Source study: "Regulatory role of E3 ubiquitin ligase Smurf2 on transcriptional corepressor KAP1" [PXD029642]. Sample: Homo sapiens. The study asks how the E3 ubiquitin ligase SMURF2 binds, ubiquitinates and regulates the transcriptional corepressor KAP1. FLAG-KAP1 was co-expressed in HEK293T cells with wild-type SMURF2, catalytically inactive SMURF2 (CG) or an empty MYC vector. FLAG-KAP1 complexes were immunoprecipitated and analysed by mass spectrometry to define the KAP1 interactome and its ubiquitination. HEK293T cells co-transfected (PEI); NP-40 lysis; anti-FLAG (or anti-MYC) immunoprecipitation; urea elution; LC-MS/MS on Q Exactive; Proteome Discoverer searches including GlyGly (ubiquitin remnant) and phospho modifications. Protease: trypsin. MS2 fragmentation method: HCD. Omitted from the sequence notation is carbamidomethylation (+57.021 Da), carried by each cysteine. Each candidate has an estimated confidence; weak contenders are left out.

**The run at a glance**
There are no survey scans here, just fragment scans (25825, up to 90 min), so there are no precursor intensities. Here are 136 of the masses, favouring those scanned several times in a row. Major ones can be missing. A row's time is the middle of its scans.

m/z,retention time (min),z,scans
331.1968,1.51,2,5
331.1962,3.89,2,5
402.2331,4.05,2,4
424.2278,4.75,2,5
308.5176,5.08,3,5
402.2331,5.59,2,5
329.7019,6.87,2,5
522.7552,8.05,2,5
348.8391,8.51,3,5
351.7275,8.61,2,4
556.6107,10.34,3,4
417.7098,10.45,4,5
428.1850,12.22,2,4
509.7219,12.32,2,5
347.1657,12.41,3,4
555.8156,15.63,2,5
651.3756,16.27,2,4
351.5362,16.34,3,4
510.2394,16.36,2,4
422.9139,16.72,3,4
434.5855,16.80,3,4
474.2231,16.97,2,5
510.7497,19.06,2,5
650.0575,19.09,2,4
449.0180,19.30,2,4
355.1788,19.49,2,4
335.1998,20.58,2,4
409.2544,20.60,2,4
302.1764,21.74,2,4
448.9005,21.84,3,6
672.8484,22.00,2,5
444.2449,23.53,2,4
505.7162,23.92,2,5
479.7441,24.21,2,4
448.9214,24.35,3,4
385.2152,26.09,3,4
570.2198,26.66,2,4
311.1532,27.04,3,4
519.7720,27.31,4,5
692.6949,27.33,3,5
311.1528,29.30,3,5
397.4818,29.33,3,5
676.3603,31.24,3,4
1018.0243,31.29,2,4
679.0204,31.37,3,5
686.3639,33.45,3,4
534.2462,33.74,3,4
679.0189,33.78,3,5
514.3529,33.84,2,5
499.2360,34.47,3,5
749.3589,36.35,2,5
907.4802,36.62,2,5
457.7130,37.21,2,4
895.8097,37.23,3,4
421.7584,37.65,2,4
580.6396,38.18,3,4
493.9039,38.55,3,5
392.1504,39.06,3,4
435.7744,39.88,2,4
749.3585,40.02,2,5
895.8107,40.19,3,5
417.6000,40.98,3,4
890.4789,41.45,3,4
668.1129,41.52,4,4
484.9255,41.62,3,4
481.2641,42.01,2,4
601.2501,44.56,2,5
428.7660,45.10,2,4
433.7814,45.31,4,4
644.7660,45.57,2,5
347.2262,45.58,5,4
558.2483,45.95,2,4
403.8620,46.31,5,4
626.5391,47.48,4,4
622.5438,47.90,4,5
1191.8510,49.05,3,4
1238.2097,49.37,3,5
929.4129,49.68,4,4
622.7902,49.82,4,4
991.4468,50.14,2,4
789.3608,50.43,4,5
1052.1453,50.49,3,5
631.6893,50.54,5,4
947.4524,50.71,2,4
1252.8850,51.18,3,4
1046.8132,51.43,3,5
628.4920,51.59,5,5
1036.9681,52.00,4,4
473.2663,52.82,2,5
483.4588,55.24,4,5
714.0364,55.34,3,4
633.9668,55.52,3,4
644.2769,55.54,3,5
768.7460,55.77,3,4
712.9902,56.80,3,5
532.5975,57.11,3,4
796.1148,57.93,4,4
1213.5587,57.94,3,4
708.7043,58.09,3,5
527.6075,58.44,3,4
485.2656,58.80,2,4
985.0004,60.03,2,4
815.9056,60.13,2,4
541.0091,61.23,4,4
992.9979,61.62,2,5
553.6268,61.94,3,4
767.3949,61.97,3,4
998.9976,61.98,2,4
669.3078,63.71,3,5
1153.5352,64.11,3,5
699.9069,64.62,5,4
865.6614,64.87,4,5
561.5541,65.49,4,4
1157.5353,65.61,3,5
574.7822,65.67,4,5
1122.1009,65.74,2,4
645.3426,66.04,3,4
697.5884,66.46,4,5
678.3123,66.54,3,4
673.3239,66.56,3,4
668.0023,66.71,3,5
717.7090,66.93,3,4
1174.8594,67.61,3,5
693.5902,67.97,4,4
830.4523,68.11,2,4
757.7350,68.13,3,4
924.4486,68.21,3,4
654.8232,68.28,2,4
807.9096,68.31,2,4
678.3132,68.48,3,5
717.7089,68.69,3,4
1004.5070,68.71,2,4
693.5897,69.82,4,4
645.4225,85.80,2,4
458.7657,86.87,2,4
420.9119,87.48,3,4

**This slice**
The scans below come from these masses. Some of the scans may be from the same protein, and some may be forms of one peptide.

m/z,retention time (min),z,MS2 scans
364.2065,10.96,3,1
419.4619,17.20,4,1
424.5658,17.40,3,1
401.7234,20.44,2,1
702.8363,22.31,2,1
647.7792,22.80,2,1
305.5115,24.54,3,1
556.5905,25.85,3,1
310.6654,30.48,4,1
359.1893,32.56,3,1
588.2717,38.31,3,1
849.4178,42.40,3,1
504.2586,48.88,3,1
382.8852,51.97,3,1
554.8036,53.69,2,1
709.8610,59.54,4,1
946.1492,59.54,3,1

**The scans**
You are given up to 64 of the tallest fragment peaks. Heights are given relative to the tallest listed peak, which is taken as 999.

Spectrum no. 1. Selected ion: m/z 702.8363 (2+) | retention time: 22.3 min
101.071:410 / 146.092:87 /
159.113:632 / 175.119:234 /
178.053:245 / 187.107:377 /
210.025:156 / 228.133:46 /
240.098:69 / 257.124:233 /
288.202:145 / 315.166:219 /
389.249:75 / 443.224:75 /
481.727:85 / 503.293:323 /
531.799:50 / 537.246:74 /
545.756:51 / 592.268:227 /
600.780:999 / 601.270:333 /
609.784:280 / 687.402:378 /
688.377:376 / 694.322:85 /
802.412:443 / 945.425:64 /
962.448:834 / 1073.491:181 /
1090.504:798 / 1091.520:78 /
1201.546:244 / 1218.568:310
Candidates: {"SVQQCNGQNTLR": "99%"}
Protein: Zinc finger protein 614 (ZNF614, Q8N883)
Marked peaks: 175.12 -> y1, 288.20 -> y2, 389.25 -> y3, 503.29 -> y4, 688.38 -> y6, 802.41 -> y7, 962.45 -> y8, 481.73 -> y8(2+), 1090.50 -> y9, 545.76 -> y9(2+), 1218.57 -> y10, 609.78 -> y10(2+), 187.11 -> b2, 315.17 -> b3, 443.22 -> b4, 945.43 -> y8-17, 537.25 -> y9-17(2+), 1201.55 -> y10-17, 600.78 -> y10-18(2+), 601.27 -> y10-17(2+), 159.11 -> a2, 694.32 -> p-17(2+), 228.13 -> int(VQ), 257.12 -> int(QQ), 101.07 -> immonium Q

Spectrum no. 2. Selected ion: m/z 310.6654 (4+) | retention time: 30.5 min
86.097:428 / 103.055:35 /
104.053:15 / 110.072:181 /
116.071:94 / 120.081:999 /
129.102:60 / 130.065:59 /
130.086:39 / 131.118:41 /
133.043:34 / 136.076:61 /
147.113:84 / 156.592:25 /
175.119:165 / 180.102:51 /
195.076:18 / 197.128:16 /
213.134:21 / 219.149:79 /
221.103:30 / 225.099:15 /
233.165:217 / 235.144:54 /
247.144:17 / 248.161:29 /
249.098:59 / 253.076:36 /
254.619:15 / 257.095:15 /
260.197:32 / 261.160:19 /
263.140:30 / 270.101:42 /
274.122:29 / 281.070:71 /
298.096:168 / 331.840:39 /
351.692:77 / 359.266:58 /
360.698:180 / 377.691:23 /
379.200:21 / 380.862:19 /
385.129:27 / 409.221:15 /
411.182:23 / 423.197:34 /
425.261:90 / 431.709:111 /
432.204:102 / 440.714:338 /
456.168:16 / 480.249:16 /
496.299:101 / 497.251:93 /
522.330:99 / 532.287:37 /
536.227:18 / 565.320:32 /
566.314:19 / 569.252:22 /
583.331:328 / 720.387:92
Candidates: {"VFICHSALHR": "99%"}
Protein: Zinc finger protein 670 (ZNF670, Q9BS34)
Marked peaks: 175.12 -> y1, 156.59 -> y2(2+), 425.26 -> y3, 213.13 -> y3(2+), 496.30 -> y4, 583.33 -> y5, 720.39 -> y6, 360.70 -> y6(2+), 440.71 -> y7(2+), 497.25 -> y8(2+), 331.84 -> y8(3+), 380.86 -> y9(3+), 247.14 -> b2, 565.32 -> y5-18, 351.69 -> y6-18(2+), 431.71 -> y7-18(2+), 432.20 -> y7-17(2+), 219.15 -> a2, 225.10 -> int(HS), 233.17 -> int(FI-28), 261.16 -> int(FI), 270.10 -> int(CH-28), 274.12 -> int(IC), 298.10 -> int(CH), 385.13 -> int(CHS), 409.22 -> int(HSAL), 411.18 -> int(ICH), 456.17 -> int(CHSA), 86.10 -> immonium L/I, 110.07 -> immonium H, 120.08 -> immonium F, 133.04 -> immonium C(cam)

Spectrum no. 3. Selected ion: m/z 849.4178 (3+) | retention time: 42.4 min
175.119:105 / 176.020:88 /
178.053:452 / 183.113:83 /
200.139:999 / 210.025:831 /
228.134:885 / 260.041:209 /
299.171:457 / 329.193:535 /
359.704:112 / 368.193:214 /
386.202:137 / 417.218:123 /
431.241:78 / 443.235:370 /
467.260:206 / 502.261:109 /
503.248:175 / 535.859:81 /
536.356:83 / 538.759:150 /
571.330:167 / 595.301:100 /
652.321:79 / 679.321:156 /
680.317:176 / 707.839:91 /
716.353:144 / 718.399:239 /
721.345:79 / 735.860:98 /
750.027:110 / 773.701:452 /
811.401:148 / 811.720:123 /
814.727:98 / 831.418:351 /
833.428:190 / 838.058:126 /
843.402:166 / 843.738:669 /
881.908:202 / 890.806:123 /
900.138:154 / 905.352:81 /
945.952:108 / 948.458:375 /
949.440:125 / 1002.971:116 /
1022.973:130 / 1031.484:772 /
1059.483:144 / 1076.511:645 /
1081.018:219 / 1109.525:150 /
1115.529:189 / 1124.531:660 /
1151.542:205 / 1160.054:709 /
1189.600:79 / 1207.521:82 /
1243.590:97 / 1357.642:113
Candidates: {"NLASVGNKSEDQNIQDDFKNPGR": "90%"}
Protein: Zinc finger protein 670 (ZNF670, Q9BS34)
Marked peaks: 175.12 -> y1, 329.19 -> y3, 443.24 -> y4, 571.33 -> y5, 718.40 -> y6, 359.70 -> y6(2+), 833.43 -> y7, 417.22 -> y7(2+), 948.46 -> y8, 1076.51 -> y9, 538.76 -> y9(2+), 1189.60 -> y10, 595.30 -> y10(2+), 652.32 -> y11(2+), 716.35 -> y12(2+), 881.91 -> y15(2+), 945.95 -> y16(2+), 1002.97 -> y17(2+), 1031.48 -> y18(2+), 1081.02 -> y19(2+), 1124.53 -> y20(2+), 750.03 -> y20(3+), 1160.05 -> y21(2+), 773.70 -> y21(3+), 811.40 -> y22(3+), 228.13 -> b2, 299.17 -> b3, 386.20 -> b4, 1115.53 -> b11, 1243.59 -> b12, 1357.64 -> b13, 679.32 -> b13(2+), 735.86 -> b14(2+), 1109.53 -> b20(2+), 1059.48 -> y9-17, 707.84 -> y12-17(2+), 1022.97 -> y18-17(2+), 1151.54 -> y21-17(2+), 368.19 -> b4-18, 467.26 -> b5-18, 200.14 -> a2, 843.40 -> p-18(3+), 843.74 -> p-17(3+)

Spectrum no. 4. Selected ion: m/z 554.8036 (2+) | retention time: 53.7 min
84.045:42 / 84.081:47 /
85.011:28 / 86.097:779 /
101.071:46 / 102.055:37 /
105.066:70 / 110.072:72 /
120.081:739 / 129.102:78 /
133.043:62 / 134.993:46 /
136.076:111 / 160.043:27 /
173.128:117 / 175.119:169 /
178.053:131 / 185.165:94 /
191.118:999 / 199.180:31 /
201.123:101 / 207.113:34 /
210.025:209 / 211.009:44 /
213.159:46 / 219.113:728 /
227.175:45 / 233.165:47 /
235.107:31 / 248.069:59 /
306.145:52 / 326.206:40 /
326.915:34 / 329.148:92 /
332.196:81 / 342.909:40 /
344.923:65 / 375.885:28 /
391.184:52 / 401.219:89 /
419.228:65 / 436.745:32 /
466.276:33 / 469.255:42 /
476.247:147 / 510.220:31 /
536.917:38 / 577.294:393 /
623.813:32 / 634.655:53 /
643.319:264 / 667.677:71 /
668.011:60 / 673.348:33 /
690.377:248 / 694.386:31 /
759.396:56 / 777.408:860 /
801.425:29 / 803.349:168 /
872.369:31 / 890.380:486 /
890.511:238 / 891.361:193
Candidates: {"AFISLTSVDR": "99%"}
Protein: Zinc finger protein 670 (ZNF670, Q9BS34)
Marked peaks: 175.12 -> y1, 476.25 -> y4, 577.29 -> y5, 690.38 -> y6, 777.41 -> y7, 219.11 -> b2, 332.20 -> b3, 419.23 -> b4, 673.35 -> y6-17, 759.40 -> y7-18, 436.75 -> y8-18(2+), 401.22 -> b4-18, 191.12 -> a2, 173.13 -> int(IS-28), 201.12 -> int(IS), 86.10 -> immonium L/I, 120.08 -> immonium F
Probably co-isolated: AFSCSSFFR [z=2] - 306.15 -> b3, 469.26 -> y3, 643.32 -> y5, 803.35 -> y6, 890.38 -> y7

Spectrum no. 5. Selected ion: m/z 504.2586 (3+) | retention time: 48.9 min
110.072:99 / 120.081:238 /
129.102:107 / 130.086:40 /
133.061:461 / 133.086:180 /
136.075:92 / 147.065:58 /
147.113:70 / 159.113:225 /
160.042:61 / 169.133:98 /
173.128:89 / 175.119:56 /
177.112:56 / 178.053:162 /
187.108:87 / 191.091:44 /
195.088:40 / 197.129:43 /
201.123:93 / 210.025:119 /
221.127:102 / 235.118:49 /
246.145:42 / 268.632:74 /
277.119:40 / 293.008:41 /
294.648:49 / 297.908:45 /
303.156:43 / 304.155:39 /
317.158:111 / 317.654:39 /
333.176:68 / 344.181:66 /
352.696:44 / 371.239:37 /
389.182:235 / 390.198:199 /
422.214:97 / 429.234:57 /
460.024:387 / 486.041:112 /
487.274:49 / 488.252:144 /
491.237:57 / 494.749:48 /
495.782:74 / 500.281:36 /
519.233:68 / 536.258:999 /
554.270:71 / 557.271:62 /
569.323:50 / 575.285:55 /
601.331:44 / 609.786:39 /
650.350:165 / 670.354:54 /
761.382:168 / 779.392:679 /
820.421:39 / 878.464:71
Candidates: {"HGINNPVEFIGGEK": "99%"}
Protein: Zinc finger protein 614 (ZNF614, Q8N883)
Marked peaks: 147.11 -> y1, 333.18 -> y3, 390.20 -> y4, 650.35 -> y6, 779.39 -> y7, 878.46 -> y8, 195.09 -> b2, 422.21 -> b4, 536.26 -> b5, 268.63 -> b5(2+), 317.16 -> b6(2+), 129.10 -> y1-18, 130.09 -> y1-17, 761.38 -> y7-18, 519.23 -> b5-17, 169.13 -> int(PV-28), 197.13 -> int(PV), 277.12 -> int(EF), 110.07 -> immonium H, 120.08 -> immonium F

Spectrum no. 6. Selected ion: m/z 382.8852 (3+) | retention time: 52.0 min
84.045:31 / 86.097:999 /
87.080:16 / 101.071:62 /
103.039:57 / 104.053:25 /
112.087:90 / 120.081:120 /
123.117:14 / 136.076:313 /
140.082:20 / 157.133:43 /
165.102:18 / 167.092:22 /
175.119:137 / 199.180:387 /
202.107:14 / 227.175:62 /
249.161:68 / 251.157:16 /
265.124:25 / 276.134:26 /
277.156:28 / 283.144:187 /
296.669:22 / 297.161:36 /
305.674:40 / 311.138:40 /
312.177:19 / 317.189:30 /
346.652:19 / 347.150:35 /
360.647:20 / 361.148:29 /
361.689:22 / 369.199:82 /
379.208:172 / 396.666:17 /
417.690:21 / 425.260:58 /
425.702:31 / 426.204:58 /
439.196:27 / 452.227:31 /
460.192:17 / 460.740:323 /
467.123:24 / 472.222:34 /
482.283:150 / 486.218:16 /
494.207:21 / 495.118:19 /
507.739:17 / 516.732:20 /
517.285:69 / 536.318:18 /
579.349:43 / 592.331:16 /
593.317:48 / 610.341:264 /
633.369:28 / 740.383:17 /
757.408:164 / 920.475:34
Candidates: {"ILTPEGEIFK": "95%"}
Protein: Hedgehog-interacting protein (HHIP, Q96QV1)
Marked peaks: 361.69 -> y6(2+), 920.48 -> y8, 460.74 -> y8(2+), 517.29 -> y9(2+), 227.18 -> b2, 740.38 -> b7, 277.16 -> y2-17, 452.23 -> y8-17(2+), 199.18 -> a2, 84.05 -> immonium E-18, 86.10 -> immonium L/I, 120.08 -> immonium F

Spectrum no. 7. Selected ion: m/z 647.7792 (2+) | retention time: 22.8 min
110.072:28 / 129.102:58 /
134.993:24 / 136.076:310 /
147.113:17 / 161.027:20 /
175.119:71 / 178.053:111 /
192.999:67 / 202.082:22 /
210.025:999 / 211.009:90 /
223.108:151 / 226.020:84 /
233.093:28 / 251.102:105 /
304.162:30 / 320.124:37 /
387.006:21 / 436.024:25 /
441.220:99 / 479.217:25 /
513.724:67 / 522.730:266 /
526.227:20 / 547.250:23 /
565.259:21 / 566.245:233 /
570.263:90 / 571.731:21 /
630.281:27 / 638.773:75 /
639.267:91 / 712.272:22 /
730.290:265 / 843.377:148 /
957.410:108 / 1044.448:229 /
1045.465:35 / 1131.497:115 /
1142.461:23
Candidates: {"YSSNLCEHER": "99%"}
Protein: Zinc finger protein 670 (ZNF670, Q9BS34)
Marked peaks: 175.12 -> y1, 304.16 -> y2, 441.22 -> y3, 570.26 -> y4, 730.29 -> y5, 843.38 -> y6, 957.41 -> y7, 479.22 -> y7(2+), 1044.45 -> y8, 522.73 -> y8(2+), 1131.50 -> y9, 566.25 -> y9(2+), 251.10 -> b2, 565.26 -> b5, 712.27 -> y5-18, 513.72 -> y8-18(2+), 233.09 -> b2-18, 320.12 -> b3-18, 547.25 -> b5-18, 223.11 -> a2, 638.77 -> p-18(2+), 639.27 -> p-17(2+), 202.08 -> int(SN), 110.07 -> immonium H, 136.08 -> immonium Y

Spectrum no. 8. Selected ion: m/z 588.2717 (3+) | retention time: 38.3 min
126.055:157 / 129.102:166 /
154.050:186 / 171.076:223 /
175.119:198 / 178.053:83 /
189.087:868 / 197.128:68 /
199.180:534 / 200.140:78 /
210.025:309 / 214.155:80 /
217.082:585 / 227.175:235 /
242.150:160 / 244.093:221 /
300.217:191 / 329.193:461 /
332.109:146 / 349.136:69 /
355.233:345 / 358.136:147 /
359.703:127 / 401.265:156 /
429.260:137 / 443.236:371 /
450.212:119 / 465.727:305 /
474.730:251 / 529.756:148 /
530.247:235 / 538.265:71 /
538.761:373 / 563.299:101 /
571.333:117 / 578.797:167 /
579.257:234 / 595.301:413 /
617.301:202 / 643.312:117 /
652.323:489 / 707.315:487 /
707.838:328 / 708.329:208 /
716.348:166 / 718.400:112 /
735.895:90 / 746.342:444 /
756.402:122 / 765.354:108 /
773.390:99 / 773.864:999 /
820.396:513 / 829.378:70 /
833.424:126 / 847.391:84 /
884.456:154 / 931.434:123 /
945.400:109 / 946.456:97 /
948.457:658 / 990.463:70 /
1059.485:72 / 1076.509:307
Relative to scan 3, the neutral mass is about 783.44 Da lighter. The peaks in common include that scan's y6(2+), y7, y8, y9, y9(2+), y10(2+), y11(2+) and y12(2+).
Candidates: {"SEDQNIQDDFKNPGR": "99%"}
Protein: Zinc finger protein 670 (ZNF670, Q9BS34)
Marked peaks: 175.12 -> y1, 329.19 -> y3, 443.24 -> y4, 571.33 -> y5, 718.40 -> y6, 359.70 -> y6(2+), 833.42 -> y7, 948.46 -> y8, 474.73 -> y8(2+), 1076.51 -> y9, 538.76 -> y9(2+), 595.30 -> y10(2+), 652.32 -> y11(2+), 716.35 -> y12(2+), 773.86 -> y13(2+), 217.08 -> b2, 332.11 -> b3, 931.43 -> y8-17, 465.73 -> y8-18(2+), 1059.49 -> y9-17, 529.76 -> y9-18(2+), 530.25 -> y9-17(2+), 643.31 -> y11-18(2+), 707.84 -> y12-17(2+), 765.35 -> y13-17(2+), 829.38 -> y14-18(2+), 189.09 -> a2, 214.16 -> int(IQ-28), 242.15 -> int(IQ), 244.09 -> int(DQ), 358.14 -> int(DQN)

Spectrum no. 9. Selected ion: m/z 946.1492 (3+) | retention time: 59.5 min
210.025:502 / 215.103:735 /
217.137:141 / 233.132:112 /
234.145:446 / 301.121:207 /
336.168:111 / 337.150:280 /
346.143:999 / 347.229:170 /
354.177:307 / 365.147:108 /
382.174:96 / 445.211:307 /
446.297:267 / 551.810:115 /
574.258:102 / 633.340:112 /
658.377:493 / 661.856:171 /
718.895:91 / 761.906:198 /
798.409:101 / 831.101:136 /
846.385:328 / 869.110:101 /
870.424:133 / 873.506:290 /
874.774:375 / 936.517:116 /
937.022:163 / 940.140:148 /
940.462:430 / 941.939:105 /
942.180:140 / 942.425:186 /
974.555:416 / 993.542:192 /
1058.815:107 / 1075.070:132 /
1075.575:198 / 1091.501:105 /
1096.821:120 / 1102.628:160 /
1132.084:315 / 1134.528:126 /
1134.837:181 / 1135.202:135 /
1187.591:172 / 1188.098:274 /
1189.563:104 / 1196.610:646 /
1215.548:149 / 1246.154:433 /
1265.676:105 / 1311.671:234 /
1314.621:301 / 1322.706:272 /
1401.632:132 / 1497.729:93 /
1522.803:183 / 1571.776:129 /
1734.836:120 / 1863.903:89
Candidates: {"DVMVENYNHLVSLGYQTSKPDVLSK": "99%"}
Protein: Zinc finger protein 614 (ZNF614, Q8N883)
Marked peaks: 234.15 -> y2, 347.23 -> y3, 446.30 -> y4, 658.38 -> y6, 873.51 -> y8, 974.56 -> y9, 1102.63 -> y10, 551.81 -> y10(2+), 1265.68 -> y11, 633.34 -> y11(2+), 1322.71 -> y12, 661.86 -> y12(2+), 1522.80 -> y14, 761.91 -> y14(2+), 936.52 -> y17(2+), 993.54 -> y18(2+), 1075.07 -> y19(2+), 1132.08 -> y20(2+), 1196.61 -> y21(2+), 1246.15 -> y22(2+), 831.10 -> y22(3+), 1311.67 -> y23(2+), 215.10 -> b2, 346.14 -> b3, 445.21 -> b4, 574.26 -> b5, 1215.55 -> b10, 1314.62 -> b11, 1401.63 -> b12, 1571.78 -> b14, 1734.84 -> b15, 1187.59 -> y21-18(2+), 1188.10 -> y21-17(2+), 1497.73 -> b13-17, 940.14 -> p-18(3+), 940.46 -> p-17(3+), 937.02 -> y17(2+) M+1, 1075.58 -> y19(2+) M+1

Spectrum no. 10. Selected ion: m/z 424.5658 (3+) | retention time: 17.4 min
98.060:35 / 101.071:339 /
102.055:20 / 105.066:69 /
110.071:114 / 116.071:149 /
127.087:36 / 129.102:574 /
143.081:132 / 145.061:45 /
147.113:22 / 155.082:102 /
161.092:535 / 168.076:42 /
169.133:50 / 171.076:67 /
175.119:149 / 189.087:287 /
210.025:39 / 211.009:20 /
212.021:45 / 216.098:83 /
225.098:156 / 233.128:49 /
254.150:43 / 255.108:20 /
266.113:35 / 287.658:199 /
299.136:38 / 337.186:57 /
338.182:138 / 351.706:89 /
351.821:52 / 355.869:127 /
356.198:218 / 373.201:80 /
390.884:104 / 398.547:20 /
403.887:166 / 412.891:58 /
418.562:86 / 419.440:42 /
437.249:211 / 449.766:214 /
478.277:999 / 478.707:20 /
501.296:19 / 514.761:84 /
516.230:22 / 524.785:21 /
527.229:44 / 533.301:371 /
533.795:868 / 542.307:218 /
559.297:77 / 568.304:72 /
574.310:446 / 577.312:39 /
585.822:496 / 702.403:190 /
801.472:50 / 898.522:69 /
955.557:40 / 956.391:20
Candidates: {"TSQGPVKHVYR": "99%"}
Protein: BTB/POZ domain-containing protein KCTD2 (KCTD2, Q14681)
Marked peaks: 175.12 -> y1, 338.18 -> y2, 437.25 -> y3, 574.31 -> y4, 287.66 -> y4(2+), 702.40 -> y5, 351.71 -> y5(2+), 801.47 -> y6, 898.52 -> y7, 449.77 -> y7(2+), 478.28 -> y8(2+), 542.31 -> y9(2+), 585.82 -> y10(2+), 390.88 -> y10(3+), 189.09 -> b2, 533.80 -> y9-17(2+), 577.31 -> y10-17(2+), 171.08 -> b2-18, 299.14 -> b3-18, 161.09 -> a2, 418.56 -> p-18(3+), 127.09 -> int(GP-28), 155.08 -> int(GP), 216.10 -> int(SQ), 254.15 -> int(GPV), 101.07 -> immonium Q, 110.07 -> immonium H

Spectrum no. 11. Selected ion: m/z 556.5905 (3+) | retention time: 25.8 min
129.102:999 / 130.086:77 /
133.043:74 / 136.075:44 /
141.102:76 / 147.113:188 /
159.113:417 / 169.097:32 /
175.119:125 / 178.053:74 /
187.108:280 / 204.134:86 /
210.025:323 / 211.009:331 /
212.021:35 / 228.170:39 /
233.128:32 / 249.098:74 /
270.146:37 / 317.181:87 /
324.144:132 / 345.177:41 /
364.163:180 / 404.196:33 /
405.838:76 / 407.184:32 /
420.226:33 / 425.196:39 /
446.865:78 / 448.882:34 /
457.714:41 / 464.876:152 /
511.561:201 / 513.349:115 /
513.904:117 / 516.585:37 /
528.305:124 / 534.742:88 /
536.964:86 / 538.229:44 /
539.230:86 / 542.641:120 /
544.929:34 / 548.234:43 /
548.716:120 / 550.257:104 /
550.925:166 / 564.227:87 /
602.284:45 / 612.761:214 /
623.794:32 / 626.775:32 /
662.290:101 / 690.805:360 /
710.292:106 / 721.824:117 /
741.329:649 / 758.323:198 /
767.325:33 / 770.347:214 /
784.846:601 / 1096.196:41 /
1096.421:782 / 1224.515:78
Candidates: {"VSTGVKPCECSVCGK": "99%"}
Protein: Zinc finger protein 670 (ZNF670, Q9BS34)
Marked peaks: 147.11 -> y1, 204.13 -> y2, 364.16 -> y3, 710.29 -> y6, 1096.42 -> y9, 548.72 -> y9(2+), 1224.52 -> y10, 612.76 -> y10(2+), 662.29 -> y11(2+), 690.81 -> y12(2+), 741.33 -> y13(2+), 784.85 -> y14(2+), 187.11 -> b2, 345.18 -> b4, 129.10 -> y1-18, 130.09 -> y1-17, 169.10 -> b2-18, 270.15 -> b3-18, 159.11 -> a2, 317.18 -> a4, 228.17 -> int(VK), 133.04 -> immonium C(cam)

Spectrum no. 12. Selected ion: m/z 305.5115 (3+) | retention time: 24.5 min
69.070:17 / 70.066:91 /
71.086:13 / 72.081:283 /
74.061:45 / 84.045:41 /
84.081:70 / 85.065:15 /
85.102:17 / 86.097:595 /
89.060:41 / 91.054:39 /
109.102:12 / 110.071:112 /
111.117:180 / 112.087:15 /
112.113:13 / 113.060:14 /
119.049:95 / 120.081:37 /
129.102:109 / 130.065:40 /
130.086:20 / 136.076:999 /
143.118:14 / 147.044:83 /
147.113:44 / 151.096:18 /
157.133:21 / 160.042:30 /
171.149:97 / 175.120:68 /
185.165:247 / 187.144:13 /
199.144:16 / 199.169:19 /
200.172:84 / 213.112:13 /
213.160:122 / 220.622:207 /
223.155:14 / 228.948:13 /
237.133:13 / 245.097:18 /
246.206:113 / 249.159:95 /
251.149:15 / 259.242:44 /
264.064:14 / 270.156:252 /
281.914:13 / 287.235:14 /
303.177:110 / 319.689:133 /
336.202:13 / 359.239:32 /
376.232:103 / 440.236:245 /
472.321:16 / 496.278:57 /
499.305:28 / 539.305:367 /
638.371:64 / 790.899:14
Candidates: {"YLVVHQR": "99%"}
Protein: Zinc finger protein 614 (ZNF614, Q8N883) (or a close relative)
Marked peaks: 175.12 -> y1, 303.18 -> y2, 440.24 -> y3, 220.62 -> y3(2+), 539.31 -> y4, 270.16 -> y4(2+), 638.37 -> y5, 319.69 -> y5(2+), 376.23 -> y6(2+), 249.16 -> a2, 171.15 -> int(VV-28), 185.17 -> int(LV-28), 199.14 -> int(VV), 213.16 -> int(LV), 237.13 -> int(VH), 336.20 -> int(VVH), 72.08 -> immonium V, 84.05 -> immonium Q-17, 86.10 -> immonium L/I, 110.07 -> immonium H, 112.09 -> immonium R-17, 136.08 -> immonium Y

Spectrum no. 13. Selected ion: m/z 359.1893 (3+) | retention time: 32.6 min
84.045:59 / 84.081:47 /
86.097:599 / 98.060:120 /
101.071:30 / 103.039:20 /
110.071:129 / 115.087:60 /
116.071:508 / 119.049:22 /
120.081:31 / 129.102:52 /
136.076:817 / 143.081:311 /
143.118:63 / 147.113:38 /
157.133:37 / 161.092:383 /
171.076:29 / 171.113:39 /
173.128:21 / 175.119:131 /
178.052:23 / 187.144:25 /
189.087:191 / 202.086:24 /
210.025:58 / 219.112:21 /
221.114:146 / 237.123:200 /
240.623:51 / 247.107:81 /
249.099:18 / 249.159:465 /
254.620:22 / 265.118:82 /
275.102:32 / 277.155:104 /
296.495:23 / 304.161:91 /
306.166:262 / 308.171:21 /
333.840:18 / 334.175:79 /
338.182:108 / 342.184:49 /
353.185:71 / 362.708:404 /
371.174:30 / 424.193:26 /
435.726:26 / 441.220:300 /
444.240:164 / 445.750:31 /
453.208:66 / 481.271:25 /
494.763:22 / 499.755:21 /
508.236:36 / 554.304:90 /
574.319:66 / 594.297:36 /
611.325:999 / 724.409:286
Candidates: {"STYLGIHER": "99%"}
Protein: Zinc finger protein 670 (ZNF670, Q9BS34)
Marked peaks: 175.12 -> y1, 304.16 -> y2, 441.22 -> y3, 221.11 -> y3(2+), 554.30 -> y4, 611.33 -> y5, 306.17 -> y5(2+), 724.41 -> y6, 362.71 -> y6(2+), 444.24 -> y7(2+), 296.50 -> y7(3+), 494.76 -> y8(2+), 189.09 -> b2, 424.19 -> y3-17, 594.30 -> y5-17, 435.73 -> y7-17(2+), 171.08 -> b2-18, 161.09 -> a2, 353.19 -> p-18(3+), 143.12 -> int(LG-28), 171.11 -> int(LG), 237.12 -> int(TY-28), 247.11 -> int(TY-18), 249.16 -> int(YL-28), 265.12 -> int(TY), 277.16 -> int(YL), 308.17 -> int(GIH), 334.18 -> int(YLG), 84.05 -> immonium E-18, 86.10 -> immonium L/I, 110.07 -> immonium H, 136.08 -> immonium Y

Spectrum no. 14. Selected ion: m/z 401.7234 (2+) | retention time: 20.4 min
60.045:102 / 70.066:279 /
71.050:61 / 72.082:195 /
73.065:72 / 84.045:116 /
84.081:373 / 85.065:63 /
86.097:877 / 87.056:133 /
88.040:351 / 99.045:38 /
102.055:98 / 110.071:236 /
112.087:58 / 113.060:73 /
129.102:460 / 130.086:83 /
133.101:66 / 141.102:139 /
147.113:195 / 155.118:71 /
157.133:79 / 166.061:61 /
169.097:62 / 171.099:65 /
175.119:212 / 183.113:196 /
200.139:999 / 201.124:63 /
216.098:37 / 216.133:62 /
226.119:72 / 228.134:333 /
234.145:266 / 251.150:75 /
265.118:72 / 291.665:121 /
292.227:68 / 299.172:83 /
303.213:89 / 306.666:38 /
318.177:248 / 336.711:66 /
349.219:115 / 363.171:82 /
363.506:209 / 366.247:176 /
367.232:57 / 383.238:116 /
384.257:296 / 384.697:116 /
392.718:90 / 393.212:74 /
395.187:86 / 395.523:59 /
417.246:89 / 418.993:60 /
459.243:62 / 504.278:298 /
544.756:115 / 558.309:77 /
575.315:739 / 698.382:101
Candidates: {"NLASVGNK": "99%"}
Protein: Zinc finger protein 670 (ZNF670, Q9BS34)
Marked peaks: 147.11 -> y1, 318.18 -> y3, 417.25 -> y4, 504.28 -> y5, 575.32 -> y6, 228.13 -> b2, 299.17 -> b3, 129.10 -> y1-18, 130.09 -> y1-17, 87.06 -> a1, 200.14 -> a2, 392.72 -> p-18(2+), 393.21 -> p-17(2+), 60.05 -> immonium S, 72.08 -> immonium V, 84.08 -> immonium K-17, 86.10 -> immonium L/I

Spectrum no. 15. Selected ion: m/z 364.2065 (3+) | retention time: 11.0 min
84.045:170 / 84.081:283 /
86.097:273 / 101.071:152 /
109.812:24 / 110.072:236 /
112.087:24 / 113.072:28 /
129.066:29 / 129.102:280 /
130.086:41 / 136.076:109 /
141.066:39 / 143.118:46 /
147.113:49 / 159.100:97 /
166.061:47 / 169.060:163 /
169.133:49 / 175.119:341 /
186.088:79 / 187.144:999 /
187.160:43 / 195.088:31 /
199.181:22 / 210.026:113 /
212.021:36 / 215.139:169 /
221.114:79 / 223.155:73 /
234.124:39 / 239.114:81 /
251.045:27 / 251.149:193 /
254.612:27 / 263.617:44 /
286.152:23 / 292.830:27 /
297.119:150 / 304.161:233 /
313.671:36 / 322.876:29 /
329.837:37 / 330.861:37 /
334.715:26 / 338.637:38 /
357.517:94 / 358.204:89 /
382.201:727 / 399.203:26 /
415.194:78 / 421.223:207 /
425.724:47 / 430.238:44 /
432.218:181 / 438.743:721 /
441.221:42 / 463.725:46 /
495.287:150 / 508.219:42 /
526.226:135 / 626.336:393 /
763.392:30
Candidates: {"TLLHGKHER": "90%"}
Protein: Zinc finger protein 614 (ZNF614, Q8N883)
Marked peaks: 175.12 -> y1, 304.16 -> y2, 441.22 -> y3, 221.11 -> y3(2+), 626.34 -> y5, 313.67 -> y5(2+), 763.39 -> y6, 382.20 -> y6(2+), 438.74 -> y7(2+), 292.83 -> y7(3+), 495.29 -> y8(2+), 215.14 -> b2, 286.15 -> y2-18, 187.14 -> a2, 358.20 -> p-18(3+), 195.09 -> int(HG), 223.16 -> int(LH-28), 251.15 -> int(LH), 84.05 -> immonium E-18, 84.08 -> immonium K-17, 86.10 -> immonium L/I, 110.07 -> immonium H, 112.09 -> immonium R-17

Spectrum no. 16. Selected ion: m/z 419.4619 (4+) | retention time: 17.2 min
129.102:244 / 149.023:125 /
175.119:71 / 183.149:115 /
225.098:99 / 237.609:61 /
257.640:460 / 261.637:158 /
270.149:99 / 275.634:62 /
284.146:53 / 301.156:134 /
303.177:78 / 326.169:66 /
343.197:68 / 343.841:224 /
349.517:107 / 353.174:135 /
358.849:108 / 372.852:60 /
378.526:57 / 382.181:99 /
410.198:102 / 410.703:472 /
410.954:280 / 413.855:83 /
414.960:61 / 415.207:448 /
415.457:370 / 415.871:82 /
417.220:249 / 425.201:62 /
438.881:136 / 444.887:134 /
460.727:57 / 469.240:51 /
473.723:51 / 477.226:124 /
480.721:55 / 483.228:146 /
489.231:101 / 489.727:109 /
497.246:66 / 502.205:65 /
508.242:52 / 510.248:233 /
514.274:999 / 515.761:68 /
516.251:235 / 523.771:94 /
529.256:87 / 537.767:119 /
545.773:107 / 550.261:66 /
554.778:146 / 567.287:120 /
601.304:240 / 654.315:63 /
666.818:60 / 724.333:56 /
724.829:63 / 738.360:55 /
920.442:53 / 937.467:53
Candidates: {"KVDSHLQEHSPNQR": "99%"}
Protein: Zinc finger protein 614 (ZNF614, Q8N883)
Marked peaks: 175.12 -> y1, 303.18 -> y2, 417.22 -> y3, 514.27 -> y4, 257.64 -> y4(2+), 601.30 -> y5, 301.16 -> y5(2+), 738.36 -> y6, 554.78 -> y9(2+), 415.87 -> y10(3+), 666.82 -> y11(2+), 444.89 -> y11(3+), 724.33 -> y12(2+), 483.23 -> y12(3+), 516.25 -> y13(3+), 343.20 -> b3, 567.29 -> b5, 284.15 -> b5(2+), 270.15 -> b7(3+), 937.47 -> b8, 469.24 -> b8(2+), 537.77 -> b9(2+), 358.85 -> b9(3+), 497.25 -> y4-17, 425.20 -> y7-18(2+), 489.23 -> y8-18(2+), 489.73 -> y8-17(2+), 545.77 -> y9-18(2+), 326.17 -> b3-17, 550.26 -> b5-17, 275.63 -> b5-17(2+), 920.44 -> b8-17, 460.73 -> b8-17(2+), 529.26 -> b9-17(2+), 414.96 -> p-18(4+), 415.21 -> p-17(4+), 225.10 -> int(SH), 415.46 -> p-17(4+) M+1, 724.83 -> y12(2+) M+1

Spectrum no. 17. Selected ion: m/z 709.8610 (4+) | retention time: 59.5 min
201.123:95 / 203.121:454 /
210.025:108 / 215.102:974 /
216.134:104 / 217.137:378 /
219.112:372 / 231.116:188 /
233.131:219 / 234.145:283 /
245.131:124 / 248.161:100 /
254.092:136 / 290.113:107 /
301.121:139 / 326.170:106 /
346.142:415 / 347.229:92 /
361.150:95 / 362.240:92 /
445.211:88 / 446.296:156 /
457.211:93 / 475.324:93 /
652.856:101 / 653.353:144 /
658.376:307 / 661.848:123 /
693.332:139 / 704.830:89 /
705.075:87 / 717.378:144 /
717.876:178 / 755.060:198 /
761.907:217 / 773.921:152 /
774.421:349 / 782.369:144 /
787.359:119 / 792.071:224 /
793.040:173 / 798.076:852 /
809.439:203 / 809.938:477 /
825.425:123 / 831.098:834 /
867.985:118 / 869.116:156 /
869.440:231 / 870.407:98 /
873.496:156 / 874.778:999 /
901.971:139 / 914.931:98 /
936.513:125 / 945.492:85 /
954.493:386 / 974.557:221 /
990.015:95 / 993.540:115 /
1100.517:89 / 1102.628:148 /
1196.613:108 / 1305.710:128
Same neutral mass as scan 9, in a different charge state and at about the same time. Recurring here: scan 9's y8, y9, y12(2+), y14(2+), y17(2+), y18(2+), y21(2+) and y22(3+).
Candidates: {"DVMVENYNHLVSLGYQTSKPDVLSK": "99%"}
Protein: Zinc finger protein 614 (ZNF614, Q8N883)
Marked peaks: 234.15 -> y2, 347.23 -> y3, 446.30 -> y4, 658.38 -> y6, 873.50 -> y8, 974.56 -> y9, 661.85 -> y12(2+), 761.91 -> y14(2+), 867.99 -> y16(2+), 936.51 -> y17(2+), 993.54 -> y18(2+), 755.06 -> y20(3+), 1196.61 -> y21(2+), 798.08 -> y21(3+), 831.10 -> y22(3+), 874.78 -> y23(3+), 215.10 -> b2, 346.14 -> b3, 445.21 -> b4, 216.13 -> y2-18, 201.12 -> int(SL), 203.12 -> int(VM-28), 231.12 -> int(VM)

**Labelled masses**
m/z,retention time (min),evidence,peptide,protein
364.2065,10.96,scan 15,TLLHGKHER,ZNF614
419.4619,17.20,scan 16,KVDSHLQEHSPNQR,ZNF614
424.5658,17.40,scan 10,TSQGPVKHVYR,KCTD2
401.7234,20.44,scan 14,NLASVGNK,ZNF670
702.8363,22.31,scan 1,SVQQCNGQNTLR,ZNF614
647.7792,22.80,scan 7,YSSNLCEHER,ZNF670
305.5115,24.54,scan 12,YLVVHQR,ZNF614 (or a close relative)
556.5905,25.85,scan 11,VSTGVKPCECSVCGK,ZNF670
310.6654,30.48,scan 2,VFICHSALHR,ZNF670
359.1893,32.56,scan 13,STYLGIHER,ZNF670
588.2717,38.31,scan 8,SEDQNIQDDFKNPGR,ZNF670
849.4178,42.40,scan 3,NLASVGNKSEDQNIQDDFKNPGR,ZNF670
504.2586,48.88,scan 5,HGINNPVEFIGGEK,ZNF614
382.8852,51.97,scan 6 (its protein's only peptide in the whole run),ILTPEGEIFK,HHIP (rests on one peptide)
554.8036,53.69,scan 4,AFISLTSVDR,ZNF670
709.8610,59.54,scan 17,DVMVENYNHLVSLGYQTSKPDVLSK,ZNF614
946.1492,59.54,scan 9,DVMVENYNHLVSLGYQTSKPDVLSK,ZNF614

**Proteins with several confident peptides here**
- Scans 1, 5, 9, 12, 15, 16 and 17: 6 peptides of Zinc finger protein 614 (ZNF614, Q8N883). These scans cover residues 35-59, 83-96, 100-111, 150-172 and 357-363 of its 585 residues. 1 of the peptides could also come from a close relative.
- Scans 2, 3, 4, 7, 8, 11, 13 and 14: 8 peptides of Zinc finger protein 670 (ZNF670, Q9BS34). These scans cover residues 39-61, 96-120, 149-158, 265-273 and 320-329 of its 389 residues.